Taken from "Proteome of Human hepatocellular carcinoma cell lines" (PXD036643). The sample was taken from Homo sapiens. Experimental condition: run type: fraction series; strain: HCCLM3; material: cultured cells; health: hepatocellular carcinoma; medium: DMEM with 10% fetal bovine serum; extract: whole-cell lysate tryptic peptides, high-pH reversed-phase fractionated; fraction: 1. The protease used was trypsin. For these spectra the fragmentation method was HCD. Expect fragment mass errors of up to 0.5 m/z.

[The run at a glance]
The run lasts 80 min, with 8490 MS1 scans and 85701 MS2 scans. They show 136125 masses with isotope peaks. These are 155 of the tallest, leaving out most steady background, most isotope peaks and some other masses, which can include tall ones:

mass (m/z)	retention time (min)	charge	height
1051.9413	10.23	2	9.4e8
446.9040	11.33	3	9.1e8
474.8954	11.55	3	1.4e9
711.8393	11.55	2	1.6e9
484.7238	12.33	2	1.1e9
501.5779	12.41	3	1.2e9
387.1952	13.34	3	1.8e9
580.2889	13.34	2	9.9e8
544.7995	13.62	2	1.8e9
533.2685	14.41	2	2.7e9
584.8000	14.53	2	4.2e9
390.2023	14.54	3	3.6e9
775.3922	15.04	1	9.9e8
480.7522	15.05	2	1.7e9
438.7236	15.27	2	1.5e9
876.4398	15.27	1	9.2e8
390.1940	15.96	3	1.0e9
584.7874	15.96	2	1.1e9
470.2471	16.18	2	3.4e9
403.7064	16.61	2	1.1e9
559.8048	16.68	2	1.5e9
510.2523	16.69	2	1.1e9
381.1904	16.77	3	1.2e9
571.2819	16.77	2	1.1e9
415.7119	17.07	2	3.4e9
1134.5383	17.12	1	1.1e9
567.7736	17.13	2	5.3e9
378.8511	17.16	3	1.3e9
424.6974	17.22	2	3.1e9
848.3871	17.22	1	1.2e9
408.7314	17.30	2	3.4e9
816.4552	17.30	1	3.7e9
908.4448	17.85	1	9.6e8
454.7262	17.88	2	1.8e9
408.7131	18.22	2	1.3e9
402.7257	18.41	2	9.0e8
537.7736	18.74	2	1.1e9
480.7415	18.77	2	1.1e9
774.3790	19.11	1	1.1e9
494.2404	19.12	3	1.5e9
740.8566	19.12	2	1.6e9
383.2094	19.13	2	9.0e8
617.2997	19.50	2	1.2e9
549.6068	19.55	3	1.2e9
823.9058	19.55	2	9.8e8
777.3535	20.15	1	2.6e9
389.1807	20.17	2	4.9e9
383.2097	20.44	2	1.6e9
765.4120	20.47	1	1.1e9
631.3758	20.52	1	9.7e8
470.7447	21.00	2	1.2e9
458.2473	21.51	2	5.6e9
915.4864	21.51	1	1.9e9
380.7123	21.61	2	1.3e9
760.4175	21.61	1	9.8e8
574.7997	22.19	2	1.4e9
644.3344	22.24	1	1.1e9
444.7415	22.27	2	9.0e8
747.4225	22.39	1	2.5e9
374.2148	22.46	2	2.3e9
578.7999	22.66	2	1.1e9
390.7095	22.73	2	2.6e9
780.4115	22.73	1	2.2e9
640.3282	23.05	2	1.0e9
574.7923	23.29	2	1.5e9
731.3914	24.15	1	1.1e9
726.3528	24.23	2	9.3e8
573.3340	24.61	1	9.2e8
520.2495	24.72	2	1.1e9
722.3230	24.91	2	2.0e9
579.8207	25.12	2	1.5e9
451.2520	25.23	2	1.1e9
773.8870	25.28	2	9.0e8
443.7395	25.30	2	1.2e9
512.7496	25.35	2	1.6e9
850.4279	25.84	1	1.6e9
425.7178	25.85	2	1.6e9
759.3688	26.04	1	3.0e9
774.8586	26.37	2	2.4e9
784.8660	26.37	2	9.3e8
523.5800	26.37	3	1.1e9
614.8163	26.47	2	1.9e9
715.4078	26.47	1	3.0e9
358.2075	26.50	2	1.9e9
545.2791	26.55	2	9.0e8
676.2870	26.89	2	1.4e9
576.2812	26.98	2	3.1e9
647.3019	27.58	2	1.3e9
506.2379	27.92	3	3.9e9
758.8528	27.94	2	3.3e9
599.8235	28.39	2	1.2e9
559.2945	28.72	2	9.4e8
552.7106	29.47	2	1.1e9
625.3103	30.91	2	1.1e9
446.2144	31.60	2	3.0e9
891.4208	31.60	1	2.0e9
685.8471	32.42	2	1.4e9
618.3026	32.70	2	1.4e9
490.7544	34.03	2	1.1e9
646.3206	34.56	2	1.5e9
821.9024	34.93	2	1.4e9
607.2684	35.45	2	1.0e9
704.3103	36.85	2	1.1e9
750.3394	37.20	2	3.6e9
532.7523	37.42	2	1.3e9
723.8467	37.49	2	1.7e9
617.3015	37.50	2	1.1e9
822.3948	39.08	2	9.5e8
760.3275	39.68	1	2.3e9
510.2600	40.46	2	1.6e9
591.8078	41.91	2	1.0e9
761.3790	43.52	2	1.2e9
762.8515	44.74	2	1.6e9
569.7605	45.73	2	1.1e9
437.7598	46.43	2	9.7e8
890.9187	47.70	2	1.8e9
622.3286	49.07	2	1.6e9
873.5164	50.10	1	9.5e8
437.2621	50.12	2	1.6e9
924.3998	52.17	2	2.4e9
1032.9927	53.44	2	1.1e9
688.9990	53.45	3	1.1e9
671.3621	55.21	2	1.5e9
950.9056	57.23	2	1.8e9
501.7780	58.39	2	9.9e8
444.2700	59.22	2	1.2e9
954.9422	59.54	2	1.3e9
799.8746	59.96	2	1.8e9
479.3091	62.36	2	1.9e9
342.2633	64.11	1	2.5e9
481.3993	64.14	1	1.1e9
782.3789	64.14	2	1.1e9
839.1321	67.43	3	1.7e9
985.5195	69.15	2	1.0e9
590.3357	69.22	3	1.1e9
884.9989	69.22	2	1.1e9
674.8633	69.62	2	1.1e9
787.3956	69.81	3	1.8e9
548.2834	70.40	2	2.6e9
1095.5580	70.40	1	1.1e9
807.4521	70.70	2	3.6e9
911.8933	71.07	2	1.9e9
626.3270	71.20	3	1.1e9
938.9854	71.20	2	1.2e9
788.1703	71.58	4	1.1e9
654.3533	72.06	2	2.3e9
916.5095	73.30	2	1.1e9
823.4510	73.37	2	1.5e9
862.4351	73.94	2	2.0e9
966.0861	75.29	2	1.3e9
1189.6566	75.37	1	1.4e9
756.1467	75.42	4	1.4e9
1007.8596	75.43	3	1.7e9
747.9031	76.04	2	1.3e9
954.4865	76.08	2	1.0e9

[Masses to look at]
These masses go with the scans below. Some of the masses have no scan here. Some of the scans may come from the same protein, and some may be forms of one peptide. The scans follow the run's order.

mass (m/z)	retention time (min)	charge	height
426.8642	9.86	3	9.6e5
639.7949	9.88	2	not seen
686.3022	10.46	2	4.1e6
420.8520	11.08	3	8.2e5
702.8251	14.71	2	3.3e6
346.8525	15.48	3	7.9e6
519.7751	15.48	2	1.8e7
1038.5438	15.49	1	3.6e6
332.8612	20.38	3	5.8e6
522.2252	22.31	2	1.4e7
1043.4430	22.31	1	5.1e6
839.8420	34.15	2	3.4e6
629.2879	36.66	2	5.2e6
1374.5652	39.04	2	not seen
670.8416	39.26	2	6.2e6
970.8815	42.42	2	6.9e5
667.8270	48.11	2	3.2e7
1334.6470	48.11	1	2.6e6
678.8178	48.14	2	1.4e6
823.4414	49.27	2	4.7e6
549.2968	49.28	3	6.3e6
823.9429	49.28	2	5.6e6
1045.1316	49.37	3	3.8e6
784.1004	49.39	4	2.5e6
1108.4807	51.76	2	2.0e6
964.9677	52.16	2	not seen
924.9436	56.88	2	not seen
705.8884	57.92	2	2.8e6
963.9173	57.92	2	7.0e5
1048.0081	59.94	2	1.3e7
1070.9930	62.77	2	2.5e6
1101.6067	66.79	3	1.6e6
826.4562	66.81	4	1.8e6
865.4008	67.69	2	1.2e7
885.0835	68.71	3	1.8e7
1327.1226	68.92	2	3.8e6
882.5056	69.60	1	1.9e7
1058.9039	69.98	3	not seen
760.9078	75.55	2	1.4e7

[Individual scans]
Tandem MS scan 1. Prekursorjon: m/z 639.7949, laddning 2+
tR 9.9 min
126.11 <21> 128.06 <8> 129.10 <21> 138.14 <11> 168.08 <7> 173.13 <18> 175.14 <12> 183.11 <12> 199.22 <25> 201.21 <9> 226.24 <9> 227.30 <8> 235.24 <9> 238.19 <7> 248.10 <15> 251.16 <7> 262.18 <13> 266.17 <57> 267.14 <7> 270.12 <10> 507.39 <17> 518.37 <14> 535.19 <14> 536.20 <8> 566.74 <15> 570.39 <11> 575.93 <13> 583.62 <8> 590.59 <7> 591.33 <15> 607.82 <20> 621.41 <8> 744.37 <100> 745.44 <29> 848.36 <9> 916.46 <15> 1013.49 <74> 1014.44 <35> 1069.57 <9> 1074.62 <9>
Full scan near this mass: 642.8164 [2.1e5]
Plausible peptides:
#1 AGHPGDPESQQR (99%)
Ions assigned:
ion	m/z
b2	129.10
y1	175.14
a3	238.19
b3-H2O	248.10
b3	266.17
y9++	507.39
y4	518.37
b6	535.19
y10++	575.93
y6	744.37
y6 iso1	745.44
b9	848.36
y8	916.46
y9	1013.49
y9 iso1	1014.44

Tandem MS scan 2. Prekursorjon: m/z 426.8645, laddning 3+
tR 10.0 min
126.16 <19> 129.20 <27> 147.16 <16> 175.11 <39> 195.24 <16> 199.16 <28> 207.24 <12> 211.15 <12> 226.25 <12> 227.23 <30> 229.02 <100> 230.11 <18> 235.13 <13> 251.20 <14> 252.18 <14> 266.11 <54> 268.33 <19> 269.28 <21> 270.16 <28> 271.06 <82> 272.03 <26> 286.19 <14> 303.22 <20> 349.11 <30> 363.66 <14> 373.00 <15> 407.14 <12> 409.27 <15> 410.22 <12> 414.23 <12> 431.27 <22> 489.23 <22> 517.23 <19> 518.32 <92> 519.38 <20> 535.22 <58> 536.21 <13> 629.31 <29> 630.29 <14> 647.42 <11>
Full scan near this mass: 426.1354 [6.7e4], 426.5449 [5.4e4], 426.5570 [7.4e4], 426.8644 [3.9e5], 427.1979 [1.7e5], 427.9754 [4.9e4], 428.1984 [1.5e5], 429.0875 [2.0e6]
The same neutral mass as scan 1, in a different charge state and at about the same time. Recurring here: scan 1's b2, b3, b6, y1 and y4.
Plausible peptides:
#1 AGHPGDPESQQR (99%)
Ions assigned:
ion	m/z
b2	129.20
y1	175.11
b3	266.11
b6++	268.33
y2-NH3	286.19
y2	303.22
y6++	373.00
y3-NH3	414.23
y3	431.27
b6-H2O	517.23
y4	518.32
y4 iso1	519.38
b6	535.22
b6 iso1	536.21
y5-H2O	629.31
y5	647.42

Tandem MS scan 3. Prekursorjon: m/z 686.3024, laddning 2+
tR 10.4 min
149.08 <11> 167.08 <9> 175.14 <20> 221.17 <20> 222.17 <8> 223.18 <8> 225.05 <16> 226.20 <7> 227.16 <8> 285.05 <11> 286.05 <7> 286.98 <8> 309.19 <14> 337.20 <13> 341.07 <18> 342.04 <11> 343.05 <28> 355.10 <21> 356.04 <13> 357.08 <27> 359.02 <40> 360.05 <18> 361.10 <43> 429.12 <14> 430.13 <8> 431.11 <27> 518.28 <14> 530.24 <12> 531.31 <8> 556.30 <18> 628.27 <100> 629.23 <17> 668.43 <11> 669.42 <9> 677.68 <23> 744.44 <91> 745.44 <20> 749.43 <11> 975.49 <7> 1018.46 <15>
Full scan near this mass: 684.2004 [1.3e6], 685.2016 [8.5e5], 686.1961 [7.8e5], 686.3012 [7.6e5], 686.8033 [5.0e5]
Plausible peptides: unidentified

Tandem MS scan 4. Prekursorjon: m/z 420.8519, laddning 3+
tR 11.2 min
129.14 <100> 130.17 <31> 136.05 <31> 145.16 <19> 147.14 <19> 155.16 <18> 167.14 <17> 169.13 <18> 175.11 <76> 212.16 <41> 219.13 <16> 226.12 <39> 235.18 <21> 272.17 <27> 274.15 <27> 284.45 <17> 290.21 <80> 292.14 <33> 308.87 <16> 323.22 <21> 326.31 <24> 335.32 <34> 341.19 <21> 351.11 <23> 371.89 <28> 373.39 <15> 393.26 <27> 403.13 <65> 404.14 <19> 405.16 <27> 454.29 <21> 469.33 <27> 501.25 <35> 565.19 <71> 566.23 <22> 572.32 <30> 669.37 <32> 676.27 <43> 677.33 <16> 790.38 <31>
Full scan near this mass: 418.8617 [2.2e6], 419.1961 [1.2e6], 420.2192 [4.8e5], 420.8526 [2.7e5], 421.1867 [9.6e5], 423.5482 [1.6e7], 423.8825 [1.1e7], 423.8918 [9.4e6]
Plausible peptides:
#1 MKPNPQC[Carbamidomethyl]DDR (99%)
Ions assigned:
ion	m/z
y1	175.11
y2-H2O	272.17
y2	290.21
y3	405.16
b4-NH3	454.29
y8++	501.25
y4	565.19
y4 iso1	566.23
y6	790.38

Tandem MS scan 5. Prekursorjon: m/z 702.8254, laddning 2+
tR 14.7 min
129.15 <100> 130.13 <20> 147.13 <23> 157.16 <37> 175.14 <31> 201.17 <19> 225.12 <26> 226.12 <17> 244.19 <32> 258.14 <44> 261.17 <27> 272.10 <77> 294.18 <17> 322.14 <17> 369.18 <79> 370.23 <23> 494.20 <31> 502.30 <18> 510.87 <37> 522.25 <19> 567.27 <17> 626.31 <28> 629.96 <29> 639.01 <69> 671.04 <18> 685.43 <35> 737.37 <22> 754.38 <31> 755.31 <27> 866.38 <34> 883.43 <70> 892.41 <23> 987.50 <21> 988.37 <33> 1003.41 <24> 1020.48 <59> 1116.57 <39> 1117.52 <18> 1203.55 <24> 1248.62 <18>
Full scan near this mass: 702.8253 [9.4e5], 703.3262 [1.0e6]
Plausible peptides: not identified

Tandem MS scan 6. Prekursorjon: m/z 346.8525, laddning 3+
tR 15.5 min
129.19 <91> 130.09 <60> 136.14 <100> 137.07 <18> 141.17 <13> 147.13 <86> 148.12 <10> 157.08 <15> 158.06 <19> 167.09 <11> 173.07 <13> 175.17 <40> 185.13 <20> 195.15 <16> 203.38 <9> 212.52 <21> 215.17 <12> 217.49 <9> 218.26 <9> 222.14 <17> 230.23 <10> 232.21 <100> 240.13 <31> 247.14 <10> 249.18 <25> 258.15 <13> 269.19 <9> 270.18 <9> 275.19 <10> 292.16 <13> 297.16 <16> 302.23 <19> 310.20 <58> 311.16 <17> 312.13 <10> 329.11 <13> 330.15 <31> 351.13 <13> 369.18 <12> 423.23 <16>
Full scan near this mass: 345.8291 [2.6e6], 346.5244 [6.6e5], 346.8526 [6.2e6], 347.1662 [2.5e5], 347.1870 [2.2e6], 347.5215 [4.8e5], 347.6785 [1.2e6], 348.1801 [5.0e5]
Plausible peptides:
#1 EKETGALYK (90%)
Ions assigned:
ion	m/z
y1-H2O	129.19
immonium Y	136.14
y1	147.13
b2-H2O	240.13
b2	258.15
y2	310.20
y3	423.23

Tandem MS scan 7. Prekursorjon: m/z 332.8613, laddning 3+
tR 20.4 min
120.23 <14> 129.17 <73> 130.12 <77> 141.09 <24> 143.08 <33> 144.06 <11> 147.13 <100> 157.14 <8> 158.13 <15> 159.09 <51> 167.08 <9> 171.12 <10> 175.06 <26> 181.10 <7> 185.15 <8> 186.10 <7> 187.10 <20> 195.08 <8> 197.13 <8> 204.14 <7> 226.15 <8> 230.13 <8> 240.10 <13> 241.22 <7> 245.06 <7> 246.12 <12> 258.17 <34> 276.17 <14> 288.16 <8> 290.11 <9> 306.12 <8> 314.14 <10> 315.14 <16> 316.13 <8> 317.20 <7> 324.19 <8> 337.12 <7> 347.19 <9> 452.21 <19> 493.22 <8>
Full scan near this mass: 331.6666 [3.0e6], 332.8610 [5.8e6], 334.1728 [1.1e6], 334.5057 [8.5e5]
Plausible peptides:
#1 EDKPPLAVK (95%)
Ions assigned:
ion	m/z
y1-H2O	129.17
y1	147.13
y3++	159.09
b3++	187.10
b2	245.06
y2	246.12
y8+++	290.11

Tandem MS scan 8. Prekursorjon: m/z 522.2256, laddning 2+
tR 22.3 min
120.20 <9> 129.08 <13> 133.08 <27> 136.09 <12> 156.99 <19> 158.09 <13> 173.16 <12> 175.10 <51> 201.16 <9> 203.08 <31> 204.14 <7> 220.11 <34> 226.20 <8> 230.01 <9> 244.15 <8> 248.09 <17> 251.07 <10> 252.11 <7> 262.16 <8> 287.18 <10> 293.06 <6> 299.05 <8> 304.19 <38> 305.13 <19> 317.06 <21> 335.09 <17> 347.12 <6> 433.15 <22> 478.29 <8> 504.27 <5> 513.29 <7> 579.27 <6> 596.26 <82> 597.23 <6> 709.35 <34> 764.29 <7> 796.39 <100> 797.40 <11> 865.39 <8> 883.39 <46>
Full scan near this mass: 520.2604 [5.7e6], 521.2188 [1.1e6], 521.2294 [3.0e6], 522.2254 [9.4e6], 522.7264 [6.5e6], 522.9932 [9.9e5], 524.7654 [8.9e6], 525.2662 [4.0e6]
Plausible peptides:
#1 C[Carbamidomethyl]SSLYEER (99%)
Ions assigned:
ion	m/z
a1	133.08
immonium Y	136.09
y1	175.10
a2	220.11
b2-H2O	230.01
b2	248.09
y2-NH3	287.18
y2	304.19
b3-H2O	317.06
b3	335.09
y3	433.15
precursor-H2O++	513.29
y4-NH3	579.27
y4	596.26
y4 iso1	597.23
y5	709.35
y6	796.39
y6 iso1	797.40
y7-H2O	865.39
y7	883.39

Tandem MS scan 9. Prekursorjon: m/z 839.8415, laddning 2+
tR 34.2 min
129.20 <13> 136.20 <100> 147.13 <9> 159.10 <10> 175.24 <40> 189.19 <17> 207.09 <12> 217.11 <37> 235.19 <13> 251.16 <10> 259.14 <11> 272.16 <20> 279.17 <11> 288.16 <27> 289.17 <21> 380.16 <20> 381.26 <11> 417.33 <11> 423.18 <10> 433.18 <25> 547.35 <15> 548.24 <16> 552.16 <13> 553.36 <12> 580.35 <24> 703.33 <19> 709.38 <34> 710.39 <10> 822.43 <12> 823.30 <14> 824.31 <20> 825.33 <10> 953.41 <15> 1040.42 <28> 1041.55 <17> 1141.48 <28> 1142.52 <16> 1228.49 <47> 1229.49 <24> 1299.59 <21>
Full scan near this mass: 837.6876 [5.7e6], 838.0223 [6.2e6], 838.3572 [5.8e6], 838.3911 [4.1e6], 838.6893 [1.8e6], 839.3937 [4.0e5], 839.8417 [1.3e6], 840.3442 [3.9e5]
Plausible peptides:
#1 TDYASTSEDEFGSNR (99%)
Ions assigned:
ion	m/z
immonium Y	136.20
y1	175.24
a2	189.19
b2	217.11
y2-NH3	272.16
y2	289.17
b3	380.16
a4	423.18
y4 or b4-H2O	433.18
y5	580.35
y6	709.38
y6 iso1	710.39
y7	824.31
y7 iso1	825.33
y8	953.41
y9	1040.42
y9 iso1	1041.55
y10	1141.48
y10 iso1	1142.52
y11	1228.49
y11 iso1	1229.49
y12	1299.59

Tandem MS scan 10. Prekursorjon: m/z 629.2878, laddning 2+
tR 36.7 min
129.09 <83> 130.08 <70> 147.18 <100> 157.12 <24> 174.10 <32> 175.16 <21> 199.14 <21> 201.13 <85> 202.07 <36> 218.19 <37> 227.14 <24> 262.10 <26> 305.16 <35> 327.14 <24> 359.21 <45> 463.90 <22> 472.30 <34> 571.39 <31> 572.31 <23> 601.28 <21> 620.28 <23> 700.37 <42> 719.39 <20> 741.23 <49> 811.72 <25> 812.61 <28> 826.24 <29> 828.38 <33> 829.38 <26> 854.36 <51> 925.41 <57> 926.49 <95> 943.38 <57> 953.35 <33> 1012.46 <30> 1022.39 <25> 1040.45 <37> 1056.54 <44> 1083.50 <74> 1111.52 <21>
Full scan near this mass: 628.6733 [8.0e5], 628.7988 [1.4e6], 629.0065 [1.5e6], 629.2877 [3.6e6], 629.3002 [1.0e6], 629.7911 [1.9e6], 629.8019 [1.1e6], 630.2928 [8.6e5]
Plausible peptides:
#1 NSLDC[Carbamidomethyl]EIVSAK with a sodium ion in place of a proton (+21.982 Da) (unlocalised) (90%)
Ions assigned:
ion	m/z
y1-H2O	129.09
y1	147.18
a2	174.10
y2-NH3	201.13
y2	218.19
y3	305.16
y8++	472.30
precursor-H2O++	620.28
b6	741.23
y7	828.38
b7	854.36
y8	943.38
b8	953.35
a9	1012.46
b9-H2O	1022.39
b9	1040.45
y9	1056.54
b10	1111.52

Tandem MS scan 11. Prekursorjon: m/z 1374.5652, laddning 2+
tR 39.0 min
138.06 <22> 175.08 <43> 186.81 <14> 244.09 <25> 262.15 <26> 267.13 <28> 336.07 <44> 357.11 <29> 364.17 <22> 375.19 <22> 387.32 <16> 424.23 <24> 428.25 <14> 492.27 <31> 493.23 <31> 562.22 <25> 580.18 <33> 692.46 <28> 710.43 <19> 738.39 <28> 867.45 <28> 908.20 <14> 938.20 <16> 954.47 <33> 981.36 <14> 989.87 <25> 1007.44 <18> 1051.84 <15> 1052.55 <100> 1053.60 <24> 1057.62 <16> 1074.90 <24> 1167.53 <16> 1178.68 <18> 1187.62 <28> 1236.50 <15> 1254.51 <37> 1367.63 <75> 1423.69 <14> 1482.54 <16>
Plausible peptides:
#1 C[Carbamidomethyl]TLPEHESPSQDISDAC[Carbamidomethyl]EAESTER (99%)
Ions assigned:
ion	m/z
y1	175.08
b2-H2O	244.09
b2	262.15
b3-H2O	357.11
b3	375.19
y3-H2O	387.32
y4	492.27
y6	692.46
a6	710.43
b6	738.39
b7	867.45
b8	954.47
y8	981.36
y9	1052.55
y9 iso1	1053.60
y10	1167.53
y21-H2O++	1178.68
y21++	1187.62
y11-H2O	1236.50
y11	1254.51
y12	1367.63
y13	1482.54

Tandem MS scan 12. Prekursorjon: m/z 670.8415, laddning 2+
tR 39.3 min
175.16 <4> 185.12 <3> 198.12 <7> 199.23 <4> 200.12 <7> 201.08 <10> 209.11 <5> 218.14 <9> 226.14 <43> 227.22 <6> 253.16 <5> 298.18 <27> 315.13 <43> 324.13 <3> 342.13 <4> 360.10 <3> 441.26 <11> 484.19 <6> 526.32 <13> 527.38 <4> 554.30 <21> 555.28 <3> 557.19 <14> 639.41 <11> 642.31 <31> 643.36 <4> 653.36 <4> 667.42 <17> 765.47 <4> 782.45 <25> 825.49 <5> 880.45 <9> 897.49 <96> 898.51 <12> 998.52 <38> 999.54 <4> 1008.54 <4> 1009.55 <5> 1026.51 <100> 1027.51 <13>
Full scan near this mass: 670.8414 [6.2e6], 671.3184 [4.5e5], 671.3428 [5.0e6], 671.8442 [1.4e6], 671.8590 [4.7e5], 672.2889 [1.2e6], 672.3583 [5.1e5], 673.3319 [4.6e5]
Plausible peptides:
#1 RGVQIIDDEPQA (99%)
Ions assigned:
ion	m/z
y2-H2O	200.12
y2-NH3	201.08
y2	218.14
y3-NH3	298.18
y3	315.13
b4	441.26
a5	526.32
b5	554.30
b5 iso1	555.28
a6	639.41
b6	667.42
b7-NH3	765.47
b7	782.45
b8-NH3	880.45
b8	897.49
b8 iso1	898.51
a9	998.52
b9-H2O	1008.54
b9-NH3	1009.55
b9	1026.51
b9 iso1	1027.51

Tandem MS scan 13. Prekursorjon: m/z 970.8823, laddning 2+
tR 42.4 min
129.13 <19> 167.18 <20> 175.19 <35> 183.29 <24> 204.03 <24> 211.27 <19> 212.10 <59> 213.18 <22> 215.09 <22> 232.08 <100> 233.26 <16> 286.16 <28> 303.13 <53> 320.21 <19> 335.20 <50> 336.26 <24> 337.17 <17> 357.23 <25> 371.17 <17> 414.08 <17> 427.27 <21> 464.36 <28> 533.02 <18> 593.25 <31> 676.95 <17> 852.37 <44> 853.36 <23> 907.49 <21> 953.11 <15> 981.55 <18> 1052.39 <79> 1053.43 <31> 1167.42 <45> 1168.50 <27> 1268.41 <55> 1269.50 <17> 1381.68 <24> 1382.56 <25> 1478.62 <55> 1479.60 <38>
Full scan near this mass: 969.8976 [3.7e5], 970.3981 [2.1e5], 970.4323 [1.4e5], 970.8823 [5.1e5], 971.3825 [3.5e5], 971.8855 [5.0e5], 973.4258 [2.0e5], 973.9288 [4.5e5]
Plausible peptides:
#1 AC[Carbamidomethyl]AC[Carbamidomethyl]PLTDAEC[Carbamidomethyl]VEC[Carbamidomethyl]ER (99%)
Ions assigned:
ion	m/z
y1	175.19
a2	204.03
b2-NH3	215.09
b2	232.08
y2-H2O	286.16
b3	303.13
y3	464.36
y4	593.25
y6	852.37
y6 iso1	853.36
y7	981.55
y8	1052.39
y8 iso1	1053.43
y9	1167.42
y9 iso1	1168.50
y10	1268.41
y10 iso1	1269.50
y11	1381.68
y11 iso1	1382.56
y12	1478.62
y12 iso1	1479.60

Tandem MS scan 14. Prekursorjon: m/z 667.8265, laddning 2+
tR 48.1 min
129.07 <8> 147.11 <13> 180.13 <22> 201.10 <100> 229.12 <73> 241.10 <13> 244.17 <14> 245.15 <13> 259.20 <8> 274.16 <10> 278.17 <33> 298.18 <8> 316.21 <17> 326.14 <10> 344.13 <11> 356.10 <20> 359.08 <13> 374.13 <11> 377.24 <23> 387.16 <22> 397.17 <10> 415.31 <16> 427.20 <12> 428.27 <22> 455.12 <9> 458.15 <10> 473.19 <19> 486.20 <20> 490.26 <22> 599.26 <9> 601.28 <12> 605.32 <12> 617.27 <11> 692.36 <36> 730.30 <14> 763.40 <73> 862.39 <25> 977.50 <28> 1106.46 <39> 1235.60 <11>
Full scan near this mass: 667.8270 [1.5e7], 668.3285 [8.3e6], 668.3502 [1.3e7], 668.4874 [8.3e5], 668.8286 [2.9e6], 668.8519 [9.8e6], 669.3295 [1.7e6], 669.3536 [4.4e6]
Plausible peptides:
#1 VEEDVASDLVMK (99%)
Ions assigned:
ion	m/z
y1-H2O	129.07
y1	147.11
a2	201.10
b2	229.12
y2	278.17
y3	377.24
b4-H2O	455.12
b4	473.19
y4	490.26
y5	605.32
y6	692.36
b7	730.30
y7	763.40
y8	862.39
y9	977.50
y10	1106.46
y11	1235.60

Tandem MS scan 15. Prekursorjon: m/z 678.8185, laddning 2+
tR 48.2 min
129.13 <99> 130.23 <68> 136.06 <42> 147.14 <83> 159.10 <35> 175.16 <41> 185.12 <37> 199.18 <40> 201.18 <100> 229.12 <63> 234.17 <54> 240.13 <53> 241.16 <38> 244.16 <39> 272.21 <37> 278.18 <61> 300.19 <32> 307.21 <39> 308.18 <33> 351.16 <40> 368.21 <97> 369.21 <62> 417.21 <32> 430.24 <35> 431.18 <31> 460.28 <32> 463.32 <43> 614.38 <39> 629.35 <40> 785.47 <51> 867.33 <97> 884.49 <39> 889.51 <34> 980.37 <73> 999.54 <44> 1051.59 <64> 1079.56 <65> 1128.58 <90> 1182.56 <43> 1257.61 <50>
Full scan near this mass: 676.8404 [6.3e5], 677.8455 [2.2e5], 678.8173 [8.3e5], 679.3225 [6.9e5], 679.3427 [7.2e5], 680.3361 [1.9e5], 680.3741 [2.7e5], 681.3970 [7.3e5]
Compared with scan 14, this peptide measures about 21.98 Da heavier. Recurring here: that scan's b2, y1 and y2. Moved by the same mass: scan 14's y7 to 785.47, y8 to 884.49, y9 to 999.54, y10 to 1128.58, y11 to 1257.61.
Plausible peptides:
#1 VEEDVASDLVMK + a sodium ion in place of a proton (+21.982 Da) (site open) (90%)
Ions assigned:
ion	m/z
y1-H2O	129.13
y1	147.14
a2	201.18
b2	229.12
y2	278.18
y11++	629.35
y7	785.47
b8	867.33
y8	884.49
b9	980.37
y9	999.54
b10	1079.56
y10	1128.58
y11	1257.61

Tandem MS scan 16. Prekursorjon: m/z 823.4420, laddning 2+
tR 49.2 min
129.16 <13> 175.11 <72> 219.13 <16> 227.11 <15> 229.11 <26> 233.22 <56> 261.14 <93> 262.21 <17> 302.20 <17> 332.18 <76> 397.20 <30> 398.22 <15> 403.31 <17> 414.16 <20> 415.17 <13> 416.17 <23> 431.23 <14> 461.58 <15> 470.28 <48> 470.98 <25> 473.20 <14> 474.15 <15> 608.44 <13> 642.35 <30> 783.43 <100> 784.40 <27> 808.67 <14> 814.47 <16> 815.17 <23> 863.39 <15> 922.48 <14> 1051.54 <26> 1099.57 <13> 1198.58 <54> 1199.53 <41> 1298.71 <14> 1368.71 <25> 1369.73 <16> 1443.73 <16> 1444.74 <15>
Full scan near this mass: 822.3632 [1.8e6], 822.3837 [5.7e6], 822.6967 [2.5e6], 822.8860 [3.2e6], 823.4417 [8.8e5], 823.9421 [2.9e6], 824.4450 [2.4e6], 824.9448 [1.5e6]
Plausible peptides:
#1 LFAVFERPQGSPAAR (99%)
Ions assigned:
ion	m/z
y1	175.11
y2-NH3	229.11
a2	233.22
b2	261.14
b3	332.18
y4-NH3	397.20
a4	403.31
y4	414.16
b4	431.23
y9++	470.28
y11++	608.44
y8	783.43
y8 iso1	784.40
precursor-H2O++	814.47
b7	863.39
y9-NH3	922.48
y10-NH3	1051.54
y11-NH3	1198.58
y11-NH3 iso1	1199.53
y13-NH3	1368.71
y13-NH3 iso1	1369.73
a14	1443.73

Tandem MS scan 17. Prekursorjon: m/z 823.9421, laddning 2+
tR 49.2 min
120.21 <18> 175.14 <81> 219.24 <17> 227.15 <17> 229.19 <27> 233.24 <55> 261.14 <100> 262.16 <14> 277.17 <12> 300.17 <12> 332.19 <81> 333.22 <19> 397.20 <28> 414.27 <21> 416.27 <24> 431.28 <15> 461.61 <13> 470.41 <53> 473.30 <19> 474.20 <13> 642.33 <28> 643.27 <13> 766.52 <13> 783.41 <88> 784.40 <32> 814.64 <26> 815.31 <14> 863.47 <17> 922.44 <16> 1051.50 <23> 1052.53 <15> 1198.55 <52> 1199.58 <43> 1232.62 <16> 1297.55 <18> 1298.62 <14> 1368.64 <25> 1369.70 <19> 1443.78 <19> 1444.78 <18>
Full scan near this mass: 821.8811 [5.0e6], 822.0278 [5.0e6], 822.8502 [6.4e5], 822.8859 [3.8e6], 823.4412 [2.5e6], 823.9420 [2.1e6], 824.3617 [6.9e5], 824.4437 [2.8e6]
Plausible peptides:
#1 LFAVFERPQGSPAAR as its M+1 isotope (99%)
Ions assigned:
ion	m/z
immonium F	120.21
y1	175.14
y2-NH3	229.19
a2	233.24
b2	261.14
y3-NH3	300.17
b3	332.19
y4-NH3	397.20
y4	414.27
b4	431.28
y9++	470.41
y8	783.41
y8 iso1	784.40
precursor-H2O++	814.64
b7	863.47
y9-NH3	922.44
y10-NH3	1051.50
y10-NH3 iso1	1052.53
y11-NH3	1198.55
y11-NH3 iso1	1199.58
b11	1232.62
y13-NH3	1368.64
y13-NH3 iso1	1369.70
a14	1443.78

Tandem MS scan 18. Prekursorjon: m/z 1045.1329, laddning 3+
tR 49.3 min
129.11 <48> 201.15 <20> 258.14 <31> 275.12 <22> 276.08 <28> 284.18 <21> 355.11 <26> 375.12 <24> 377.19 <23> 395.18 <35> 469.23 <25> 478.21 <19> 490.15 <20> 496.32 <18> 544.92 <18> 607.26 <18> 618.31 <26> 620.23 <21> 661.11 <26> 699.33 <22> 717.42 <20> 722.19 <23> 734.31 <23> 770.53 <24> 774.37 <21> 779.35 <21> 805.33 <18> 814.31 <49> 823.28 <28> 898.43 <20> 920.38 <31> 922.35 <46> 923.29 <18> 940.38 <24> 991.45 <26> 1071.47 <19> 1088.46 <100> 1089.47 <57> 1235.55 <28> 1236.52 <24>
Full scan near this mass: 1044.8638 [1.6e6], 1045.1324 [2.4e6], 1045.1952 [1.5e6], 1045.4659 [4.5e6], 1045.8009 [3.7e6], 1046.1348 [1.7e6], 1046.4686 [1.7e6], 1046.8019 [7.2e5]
Plausible peptides:
#1 EQHTEDTVKDC[Carbamidomethyl]VDIEVFPAGENTEDQK (99%)
Ions assigned:
ion	m/z
y1-H2O	129.11
b2	258.14
y2	275.12
b3-H2O	377.19
b3	395.18
b4-H2O	478.21
y9++ or b4	496.32
y10++	544.92
b5-H2O	607.26
y11++	618.31
y5	620.23
b6-H2O or b12++	722.19
y6	734.31
b13-H2O++	770.53
b13++	779.35
b7-H2O	823.28
y8	920.38
b8-H2O	922.35
b8-H2O iso1	923.29
b8	940.38
y9	991.45
y10-NH3	1071.47
y10	1088.46
y10 iso1	1089.47
y11	1235.55
y11 iso1	1236.52

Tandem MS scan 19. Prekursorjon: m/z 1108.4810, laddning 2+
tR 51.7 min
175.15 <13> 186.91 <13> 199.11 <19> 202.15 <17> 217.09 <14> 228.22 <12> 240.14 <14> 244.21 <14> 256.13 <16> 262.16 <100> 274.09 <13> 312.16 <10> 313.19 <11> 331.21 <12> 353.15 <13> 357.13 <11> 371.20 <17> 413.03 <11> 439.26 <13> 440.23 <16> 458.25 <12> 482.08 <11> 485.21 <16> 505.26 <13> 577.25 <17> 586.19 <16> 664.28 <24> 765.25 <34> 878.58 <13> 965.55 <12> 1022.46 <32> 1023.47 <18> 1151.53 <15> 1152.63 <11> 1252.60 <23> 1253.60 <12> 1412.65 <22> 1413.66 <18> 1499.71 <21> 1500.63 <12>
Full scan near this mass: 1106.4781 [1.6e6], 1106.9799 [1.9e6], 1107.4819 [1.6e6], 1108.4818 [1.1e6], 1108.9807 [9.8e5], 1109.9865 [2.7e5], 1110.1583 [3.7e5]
Plausible peptides:
#1 NSEGSELSC[Carbamidomethyl]TEGSLTSSLDSR (99%)
Ions assigned:
ion	m/z
y1	175.15
b2	202.15
y2-H2O	244.21
y2	262.16
b3-H2O	313.19
b3	331.21
b4-NH3	371.20
b5-NH3	458.25
y5	577.25
b6-H2O	586.19
y6	664.28
y7	765.25
y8	878.58
y9	965.55
y10	1022.46
y10 iso1	1023.47
y11	1151.53
y11 iso1	1152.63
y12	1252.60
y12 iso1	1253.60
y13	1412.65
y13 iso1	1413.66
y14	1499.71
y14 iso1	1500.63

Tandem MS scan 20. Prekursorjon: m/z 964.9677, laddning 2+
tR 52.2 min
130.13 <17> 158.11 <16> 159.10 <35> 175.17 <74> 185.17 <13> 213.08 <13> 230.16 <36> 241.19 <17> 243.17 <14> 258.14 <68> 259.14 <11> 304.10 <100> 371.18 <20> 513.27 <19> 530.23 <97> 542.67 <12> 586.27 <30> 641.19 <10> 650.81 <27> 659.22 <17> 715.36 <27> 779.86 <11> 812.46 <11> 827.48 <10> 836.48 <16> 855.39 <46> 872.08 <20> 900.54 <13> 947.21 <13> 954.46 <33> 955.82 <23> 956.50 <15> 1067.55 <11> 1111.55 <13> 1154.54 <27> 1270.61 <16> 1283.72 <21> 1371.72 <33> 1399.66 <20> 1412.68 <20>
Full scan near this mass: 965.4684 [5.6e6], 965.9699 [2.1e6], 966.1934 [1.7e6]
Plausible peptides:
#1 WALEEESLVGREPEER (99%)
Ions assigned:
ion	m/z
y1-NH3	158.11
y1	175.17
a2	230.16
b2	258.14
y2	304.10
b3	371.18
y4-NH3	513.27
y4	530.23
y9++	542.67
y10++	586.27
y5-H2O	641.19
y11++	650.81
y5	659.22
y12++	715.36
y13++	779.86
y14-H2O++ or b7-H2O	827.48
y14++	836.48
y7-NH3	855.39
y15++	872.08
y8-NH3	954.46
precursor-H2O++	955.82
y9-NH3	1067.55
y10-NH3	1154.54
b11	1270.61
b12	1399.66
y12-NH3	1412.68

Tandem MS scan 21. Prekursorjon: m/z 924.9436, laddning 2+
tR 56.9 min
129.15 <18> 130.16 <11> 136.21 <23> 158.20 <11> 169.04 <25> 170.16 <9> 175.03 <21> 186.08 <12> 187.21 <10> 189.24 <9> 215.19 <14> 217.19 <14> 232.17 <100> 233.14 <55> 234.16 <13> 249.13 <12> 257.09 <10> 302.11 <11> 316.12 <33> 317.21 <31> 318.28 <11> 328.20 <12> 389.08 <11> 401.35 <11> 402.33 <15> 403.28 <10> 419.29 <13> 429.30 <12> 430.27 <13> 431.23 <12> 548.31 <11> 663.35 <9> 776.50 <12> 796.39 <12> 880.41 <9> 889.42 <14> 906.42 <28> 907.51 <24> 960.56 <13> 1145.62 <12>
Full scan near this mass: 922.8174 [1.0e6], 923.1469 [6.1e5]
Plausible peptides:
#1 SESGEDVNAAILDESGKK (90%)
Ions assigned:
ion	m/z
y1-H2O	129.15
a2	189.24
b2	217.19
y4-NH3	402.33
y4	419.29
y5	548.31
y6	663.35
y7	776.50
b9	889.42
y9	960.56
y11	1145.62

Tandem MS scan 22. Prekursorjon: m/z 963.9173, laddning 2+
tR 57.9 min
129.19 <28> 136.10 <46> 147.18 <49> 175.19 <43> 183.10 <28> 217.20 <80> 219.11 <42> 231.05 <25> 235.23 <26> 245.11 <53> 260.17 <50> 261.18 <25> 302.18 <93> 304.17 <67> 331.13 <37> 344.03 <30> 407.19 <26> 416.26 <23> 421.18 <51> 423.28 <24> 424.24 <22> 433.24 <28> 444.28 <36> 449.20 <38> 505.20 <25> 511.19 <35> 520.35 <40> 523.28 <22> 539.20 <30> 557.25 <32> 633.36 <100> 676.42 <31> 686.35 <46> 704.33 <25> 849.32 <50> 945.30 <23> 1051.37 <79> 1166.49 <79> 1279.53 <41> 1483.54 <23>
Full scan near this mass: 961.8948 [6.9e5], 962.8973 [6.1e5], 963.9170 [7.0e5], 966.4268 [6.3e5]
Plausible peptides:
#1 AQPFGFIDSDTDAEEER (99%)
Ions assigned:
ion	m/z
y1	175.19
b2-NH3	183.10
y2	304.17
a4	416.26
y3	433.24
b4	444.28
y5	633.36
y7	849.32
y9	1051.37
y10	1166.49
y11	1279.53
y13	1483.54

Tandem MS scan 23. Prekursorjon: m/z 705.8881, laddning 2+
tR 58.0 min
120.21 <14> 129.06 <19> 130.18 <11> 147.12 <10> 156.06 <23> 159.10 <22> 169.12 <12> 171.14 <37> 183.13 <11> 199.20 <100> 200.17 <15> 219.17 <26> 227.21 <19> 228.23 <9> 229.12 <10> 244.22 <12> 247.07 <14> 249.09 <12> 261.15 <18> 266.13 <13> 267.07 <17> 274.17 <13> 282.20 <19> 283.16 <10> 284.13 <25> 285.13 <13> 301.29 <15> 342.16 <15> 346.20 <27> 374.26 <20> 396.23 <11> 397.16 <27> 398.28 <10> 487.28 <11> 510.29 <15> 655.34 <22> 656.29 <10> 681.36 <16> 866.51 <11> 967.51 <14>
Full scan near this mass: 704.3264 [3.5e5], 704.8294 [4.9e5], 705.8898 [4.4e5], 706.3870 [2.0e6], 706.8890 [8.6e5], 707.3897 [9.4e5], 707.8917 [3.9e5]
Plausible peptides:
#1 LIDWNNPAIINK (99%)
Ions assigned:
ion	m/z
y1-H2O	129.06
y1	147.12
immonium W	159.10
a2	199.20
b2	227.21
y2	261.15
b3	342.16
y3	374.26
y4	487.28
b4-H2O	510.29
y6	655.34
y6 iso1	656.29
y8-NH3	866.51

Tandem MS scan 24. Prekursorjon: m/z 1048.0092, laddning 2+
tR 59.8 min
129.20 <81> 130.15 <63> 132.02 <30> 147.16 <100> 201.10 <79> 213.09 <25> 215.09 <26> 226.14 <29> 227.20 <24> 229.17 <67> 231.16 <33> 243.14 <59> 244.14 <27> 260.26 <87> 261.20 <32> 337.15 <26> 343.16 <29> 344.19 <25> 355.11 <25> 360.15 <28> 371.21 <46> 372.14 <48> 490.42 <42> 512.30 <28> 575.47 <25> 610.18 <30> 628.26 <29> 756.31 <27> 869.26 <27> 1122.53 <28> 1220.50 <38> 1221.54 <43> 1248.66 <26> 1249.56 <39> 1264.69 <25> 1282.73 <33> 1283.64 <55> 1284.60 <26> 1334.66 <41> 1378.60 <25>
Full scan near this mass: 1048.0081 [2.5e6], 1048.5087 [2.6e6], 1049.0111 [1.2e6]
Plausible peptides: unidentified

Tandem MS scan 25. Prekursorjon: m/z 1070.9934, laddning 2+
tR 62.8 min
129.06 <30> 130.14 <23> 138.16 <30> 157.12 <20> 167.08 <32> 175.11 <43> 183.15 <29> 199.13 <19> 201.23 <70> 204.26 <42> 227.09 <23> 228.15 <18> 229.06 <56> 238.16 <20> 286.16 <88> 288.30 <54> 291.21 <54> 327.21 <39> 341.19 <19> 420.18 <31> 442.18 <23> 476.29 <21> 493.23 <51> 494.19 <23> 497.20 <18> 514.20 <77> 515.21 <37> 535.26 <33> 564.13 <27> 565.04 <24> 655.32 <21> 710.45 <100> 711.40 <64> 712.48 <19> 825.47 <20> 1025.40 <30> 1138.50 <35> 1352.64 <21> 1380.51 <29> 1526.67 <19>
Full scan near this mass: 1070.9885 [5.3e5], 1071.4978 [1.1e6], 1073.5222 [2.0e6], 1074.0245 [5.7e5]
Plausible peptides:
#1 DLGLSESGEDVNAAILDESGK and a sodium ion in place of a proton (+21.982 Da), position not fixed by the fragments (40%)
Ions assigned:
ion	m/z
y1-H2O	129.06
a2	201.23
y2	204.26
b2	229.06
b3	286.16
y3	291.21
y4	420.18
y5	535.26
b10	1025.40
a14	1352.64
b14	1380.51
y15	1526.67

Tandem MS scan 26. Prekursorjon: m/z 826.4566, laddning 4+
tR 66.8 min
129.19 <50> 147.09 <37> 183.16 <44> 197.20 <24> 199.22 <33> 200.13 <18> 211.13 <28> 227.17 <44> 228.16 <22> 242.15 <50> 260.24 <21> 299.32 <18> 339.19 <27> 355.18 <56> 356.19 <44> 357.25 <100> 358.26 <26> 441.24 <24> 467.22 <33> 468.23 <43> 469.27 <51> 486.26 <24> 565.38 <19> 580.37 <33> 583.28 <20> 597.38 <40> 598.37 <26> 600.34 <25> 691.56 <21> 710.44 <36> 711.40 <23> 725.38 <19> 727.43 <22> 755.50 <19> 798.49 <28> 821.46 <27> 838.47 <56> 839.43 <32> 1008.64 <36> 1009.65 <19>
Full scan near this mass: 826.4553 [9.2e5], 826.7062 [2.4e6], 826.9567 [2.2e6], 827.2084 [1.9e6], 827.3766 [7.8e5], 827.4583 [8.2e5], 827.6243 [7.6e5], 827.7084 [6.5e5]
Plausible peptides:
#1 KLNIQLQPEQLDC[Carbamidomethyl]GAAHLQHPLSILQPLK (99%)
Ions assigned:
ion	m/z
y1	147.09
b2	242.15
y2	260.24
b5++	299.32
b3-NH3 or y3-H2O	339.19
y3	357.25
y3 iso1	358.26
y4-H2O	467.22
b8++ or y4-NH3	468.23
b4	469.27
y5-H2O or b5-NH3	580.37
b5	597.38
y5	598.37
b6	710.44
y7	798.49
b7-NH3	821.46
b7	838.47
b7 iso1	839.43
y9	1008.64
y9 iso1	1009.65

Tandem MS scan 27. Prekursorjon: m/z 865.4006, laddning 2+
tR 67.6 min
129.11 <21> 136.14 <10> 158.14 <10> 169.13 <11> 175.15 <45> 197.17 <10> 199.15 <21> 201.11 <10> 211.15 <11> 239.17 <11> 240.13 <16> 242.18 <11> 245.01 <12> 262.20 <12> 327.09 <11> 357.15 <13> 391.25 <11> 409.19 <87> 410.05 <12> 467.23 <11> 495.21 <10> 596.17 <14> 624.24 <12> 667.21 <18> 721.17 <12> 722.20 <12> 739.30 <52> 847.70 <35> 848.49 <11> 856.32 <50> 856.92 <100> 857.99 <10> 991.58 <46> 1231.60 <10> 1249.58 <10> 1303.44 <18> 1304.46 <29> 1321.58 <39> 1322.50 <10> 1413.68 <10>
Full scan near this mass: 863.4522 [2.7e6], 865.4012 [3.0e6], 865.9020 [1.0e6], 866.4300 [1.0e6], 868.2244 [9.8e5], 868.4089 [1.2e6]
Plausible peptides:
#1 QQSEEDLLLQDFSR with a sodium ion in place of a proton (+21.982 Da); the site is not settled (40%)
Ions assigned:
ion	m/z
y1-NH3	158.14
y1	175.15
b2-H2O	239.17
b2-NH3	240.13
y2	262.20
b3-NH3	327.09
y3-H2O	391.25
y3	409.19
y3 iso1	410.05
a4	467.23
b4	495.21
a5	596.17
b5	624.24
b6-H2O	721.17
b6-NH3	722.20
b6	739.30
precursor-H2O++	856.32
y8	991.58
b11	1321.58
b11 iso1	1322.50

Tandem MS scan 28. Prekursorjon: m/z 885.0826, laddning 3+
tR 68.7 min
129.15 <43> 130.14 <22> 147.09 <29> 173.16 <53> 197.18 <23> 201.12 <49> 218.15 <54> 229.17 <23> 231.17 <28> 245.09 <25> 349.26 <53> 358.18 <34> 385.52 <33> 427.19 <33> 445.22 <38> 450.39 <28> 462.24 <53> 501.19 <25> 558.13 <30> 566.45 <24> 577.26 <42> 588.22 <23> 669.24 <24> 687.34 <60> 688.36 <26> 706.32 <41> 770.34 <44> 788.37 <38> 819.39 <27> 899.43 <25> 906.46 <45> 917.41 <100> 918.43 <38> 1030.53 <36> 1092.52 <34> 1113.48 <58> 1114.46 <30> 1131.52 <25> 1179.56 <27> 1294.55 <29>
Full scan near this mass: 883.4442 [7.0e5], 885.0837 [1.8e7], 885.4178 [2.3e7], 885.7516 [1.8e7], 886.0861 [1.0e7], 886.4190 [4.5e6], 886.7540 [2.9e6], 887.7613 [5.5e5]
Plausible peptides:
#1 KQEDSVTELTVEDSGESLEDLMAK (99%)
Ions assigned:
ion	m/z
b2++ or y1-H2O	129.15
y1	147.09
y2-NH3	201.12
y2	218.15
a2	229.17
y3	349.26
a3	358.18
y4-NH3	445.22
b8-H2O++	450.39
y4	462.24
b4	501.19
b10++	566.45
y5	577.26
b5	588.22
b6-H2O	669.24
b6	687.34
y6	706.32
b7-H2O	770.34
b7	788.37
y7	819.39
b8-H2O	899.43
y8	906.46
b8	917.41
b8 iso1	918.43
b9	1030.53
y10	1092.52
b10-H2O	1113.48
b10-H2O iso1	1114.46
b10	1131.52
y11	1179.56
y12	1294.55

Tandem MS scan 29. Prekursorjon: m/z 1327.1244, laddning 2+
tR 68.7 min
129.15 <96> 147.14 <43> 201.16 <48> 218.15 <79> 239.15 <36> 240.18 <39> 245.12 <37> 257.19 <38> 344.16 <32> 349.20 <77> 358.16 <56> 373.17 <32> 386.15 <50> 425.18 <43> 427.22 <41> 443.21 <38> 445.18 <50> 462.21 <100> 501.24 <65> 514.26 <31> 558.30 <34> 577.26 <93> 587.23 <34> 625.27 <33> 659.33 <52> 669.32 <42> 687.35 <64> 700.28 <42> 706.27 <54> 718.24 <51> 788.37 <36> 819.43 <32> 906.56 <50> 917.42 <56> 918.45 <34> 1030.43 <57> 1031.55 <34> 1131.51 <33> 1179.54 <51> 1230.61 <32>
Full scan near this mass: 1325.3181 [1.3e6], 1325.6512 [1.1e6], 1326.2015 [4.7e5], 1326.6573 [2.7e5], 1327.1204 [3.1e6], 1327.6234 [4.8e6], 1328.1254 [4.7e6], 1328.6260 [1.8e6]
Same neutral mass as scan 28, at another charge and at about the same time. The peaks in common include that scan's y2, y3, y4, y5, y6, y7, y8 and y11.
Plausible peptides:
#1 KQEDSVTELTVEDSGESLEDLMAK (99%)
Ions assigned:
ion	m/z
y1	147.14
y2	218.15
b2-H2O	239.15
b2-NH3	240.18
b2	257.19
y3	349.20
a3	358.16
b3	386.15
y4	462.21
b4	501.24
y5	577.26
a6	659.33
b6-H2O	669.32
b6	687.35
y6	706.27
b7	788.37
y7	819.43
y8	906.56
b8	917.42
b8 iso1	918.45
b9	1030.43
b9 iso1	1031.55
b10	1131.51
y11	1179.54
b11	1230.61

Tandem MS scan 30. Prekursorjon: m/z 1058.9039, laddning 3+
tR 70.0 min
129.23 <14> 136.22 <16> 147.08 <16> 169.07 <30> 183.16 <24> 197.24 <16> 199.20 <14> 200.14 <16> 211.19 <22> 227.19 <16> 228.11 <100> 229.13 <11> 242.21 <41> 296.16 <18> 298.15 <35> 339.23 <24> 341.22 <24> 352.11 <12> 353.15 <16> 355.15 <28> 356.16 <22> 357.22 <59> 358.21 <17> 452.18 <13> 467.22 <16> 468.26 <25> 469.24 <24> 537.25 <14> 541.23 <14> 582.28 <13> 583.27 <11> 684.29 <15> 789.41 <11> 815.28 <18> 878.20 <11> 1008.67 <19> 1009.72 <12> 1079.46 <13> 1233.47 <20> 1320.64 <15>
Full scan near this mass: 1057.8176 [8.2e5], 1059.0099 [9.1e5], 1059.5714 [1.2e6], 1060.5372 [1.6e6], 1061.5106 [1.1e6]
Relative to scan 26, this peptide measures about 128.11 Da lighter. Shared peaks include that scan's y1, y3 and y9. Moved by the same mass: scan 26's b4 to 341.22 (b3 here), b6 to 582.28 (b5 here).
Plausible peptides:
#1 LNIQLQPEQLDC[Carbamidomethyl]GAAHLQHPLSILQPLK (90%)
Ions assigned:
ion	m/z
y1	147.08
a2	200.14
b2	228.11
y2-H2O	242.21
y3-H2O	339.23
b3	341.22
y3	357.22
y3 iso1	358.21
b4-NH3	452.18
y4-H2O	467.22
y4-NH3	468.26
b5	582.28
y9	1008.67
y9 iso1	1009.72
y22++	1233.47

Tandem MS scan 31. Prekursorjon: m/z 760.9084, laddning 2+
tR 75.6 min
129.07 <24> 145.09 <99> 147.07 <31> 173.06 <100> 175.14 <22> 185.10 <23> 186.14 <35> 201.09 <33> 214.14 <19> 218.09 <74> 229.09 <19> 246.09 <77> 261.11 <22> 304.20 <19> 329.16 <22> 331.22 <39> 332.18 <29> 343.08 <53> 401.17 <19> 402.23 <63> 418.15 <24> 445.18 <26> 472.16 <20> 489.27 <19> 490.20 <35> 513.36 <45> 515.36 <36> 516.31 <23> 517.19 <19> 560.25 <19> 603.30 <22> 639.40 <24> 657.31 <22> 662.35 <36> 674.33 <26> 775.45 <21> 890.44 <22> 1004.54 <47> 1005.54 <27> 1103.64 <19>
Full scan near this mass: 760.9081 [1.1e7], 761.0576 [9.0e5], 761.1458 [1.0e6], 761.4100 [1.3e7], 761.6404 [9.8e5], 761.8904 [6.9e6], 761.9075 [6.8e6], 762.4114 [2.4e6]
Plausible peptides:
#1 TAMNVNDLFLAIAK (99%)
Ions assigned:
ion	m/z
y1-H2O	129.07
a2	145.09
y1	147.07
b2	173.06
y2-NH3	201.09
y2	218.09
b3	304.20
y3	331.22
b4-NH3	401.17
y4	402.23
b4	418.15
a5	489.27
y5	515.36
b5	517.19
a6	603.30
y6	662.35
y7	775.45
y8	890.44
y9	1004.54
y9 iso1	1005.54
y10	1103.64

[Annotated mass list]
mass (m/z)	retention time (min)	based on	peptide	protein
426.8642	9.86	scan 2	AGHPGDPESQQR	TLN1
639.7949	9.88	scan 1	AGHPGDPESQQR	TLN1
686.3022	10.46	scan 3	unknown	-
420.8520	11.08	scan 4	MKPNPQC[Carbamidomethyl]DDR	UBA5
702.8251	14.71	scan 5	unknown	-
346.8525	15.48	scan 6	EKETGALYK	UGGT1
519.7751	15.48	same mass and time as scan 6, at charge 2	EKETGALYK	UGGT1
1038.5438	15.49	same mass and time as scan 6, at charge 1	EKETGALYK	UGGT1
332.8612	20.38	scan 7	EDKPPLAVK	PLXND1
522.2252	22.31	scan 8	C[Carbamidomethyl]SSLYEER	PLXND1
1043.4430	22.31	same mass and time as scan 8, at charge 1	C[Carbamidomethyl]SSLYEER	PLXND1
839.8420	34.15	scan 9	TDYASTSEDEFGSNR	CEP170
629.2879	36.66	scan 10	NSLDC[Carbamidomethyl]EIVSAK plus a sodium ion in place of a proton (+21.982 Da), site not determined	CAP1
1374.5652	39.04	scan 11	C[Carbamidomethyl]TLPEHESPSQDISDAC[Carbamidomethyl]EAESTER	LRRFIP1
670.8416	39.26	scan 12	RGVQIIDDEPQA	RAB21
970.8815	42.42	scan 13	AC[Carbamidomethyl]AC[Carbamidomethyl]PLTDAEC[Carbamidomethyl]VEC[Carbamidomethyl]ER	ZNF330
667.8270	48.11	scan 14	VEEDVASDLVMK	UGGT1
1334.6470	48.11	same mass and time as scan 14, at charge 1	VEEDVASDLVMK	UGGT1
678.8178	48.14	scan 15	VEEDVASDLVMK with a sodium ion in place of a proton (+21.982 Da) (unlocalised)	UGGT1
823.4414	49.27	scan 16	LFAVFERPQGSPAAR	PLXND1
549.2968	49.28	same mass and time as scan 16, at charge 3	LFAVFERPQGSPAAR	PLXND1
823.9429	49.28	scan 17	LFAVFERPQGSPAAR as its M+1 isotope	PLXND1
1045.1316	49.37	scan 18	EQHTEDTVKDC[Carbamidomethyl]VDIEVFPAGENTEDQK	LRRFIP1
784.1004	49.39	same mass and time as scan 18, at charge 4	EQHTEDTVKDC[Carbamidomethyl]VDIEVFPAGENTEDQK	LRRFIP1
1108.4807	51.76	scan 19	NSEGSELSC[Carbamidomethyl]TEGSLTSSLDSR	ARHGAP21
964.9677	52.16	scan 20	WALEEESLVGREPEER	LAD1
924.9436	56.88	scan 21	SESGEDVNAAILDESGKK	PDIA4
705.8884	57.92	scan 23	LIDWNNPAIINK	ECPAS
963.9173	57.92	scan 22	AQPFGFIDSDTDAEEER	MDC1
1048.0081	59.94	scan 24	unknown	-
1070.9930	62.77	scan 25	DLGLSESGEDVNAAILDESGK, carrying a sodium ion in place of a proton (+21.982 Da) at an undetermined site (only a guess)	PDIA4, if the peptide is right
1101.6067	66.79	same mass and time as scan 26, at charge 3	KLNIQLQPEQLDC[Carbamidomethyl]GAAHLQHPLSILQPLK	PLXND1
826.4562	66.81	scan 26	KLNIQLQPEQLDC[Carbamidomethyl]GAAHLQHPLSILQPLK	PLXND1
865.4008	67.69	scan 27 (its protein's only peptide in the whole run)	QQSEEDLLLQDFSR + a sodium ion in place of a proton (+21.982 Da) (site open) (only a guess)	SSR3, if the peptide is right (rests on one peptide)
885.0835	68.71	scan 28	KQEDSVTELTVEDSGESLEDLMAK	UBA5
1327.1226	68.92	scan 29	KQEDSVTELTVEDSGESLEDLMAK	UBA5
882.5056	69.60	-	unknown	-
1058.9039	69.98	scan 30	LNIQLQPEQLDC[Carbamidomethyl]GAAHLQHPLSILQPLK	PLXND1
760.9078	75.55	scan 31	TAMNVNDLFLAIAK	RAB5B

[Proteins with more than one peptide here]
- Scans 4, 28 and 29: 2 peptides of Ubiquitin-like modifier-activating enzyme 5 (UBA5, Q9GZZ9). These scans cover residues 297-306 and 377-400 of its 404 residues.
- Scans 6, 14 and 15: 2 peptides of UDP-glucose:glycoprotein glucosyltransferase 1 (UGGT1, Q9NYU2). These scans cover residues 938-949 and 1530-1538 of its 1555 residues.
- Scans 7, 8, 16, 17, 26 and 30: 5 peptides of Plexin-D1 (PLXND1, Q9Y4D7). These scans cover residues 368-382, 433-461, 1363-1370 and 1730-1738 of its 1925 residues.
- Scans 11 and 18: 2 peptides of Leucine-rich repeat flightless-interacting protein 1 (LRRFIP1, Q32MZ4). These scans cover residues 324-350 and 726-749 of its 808 residues.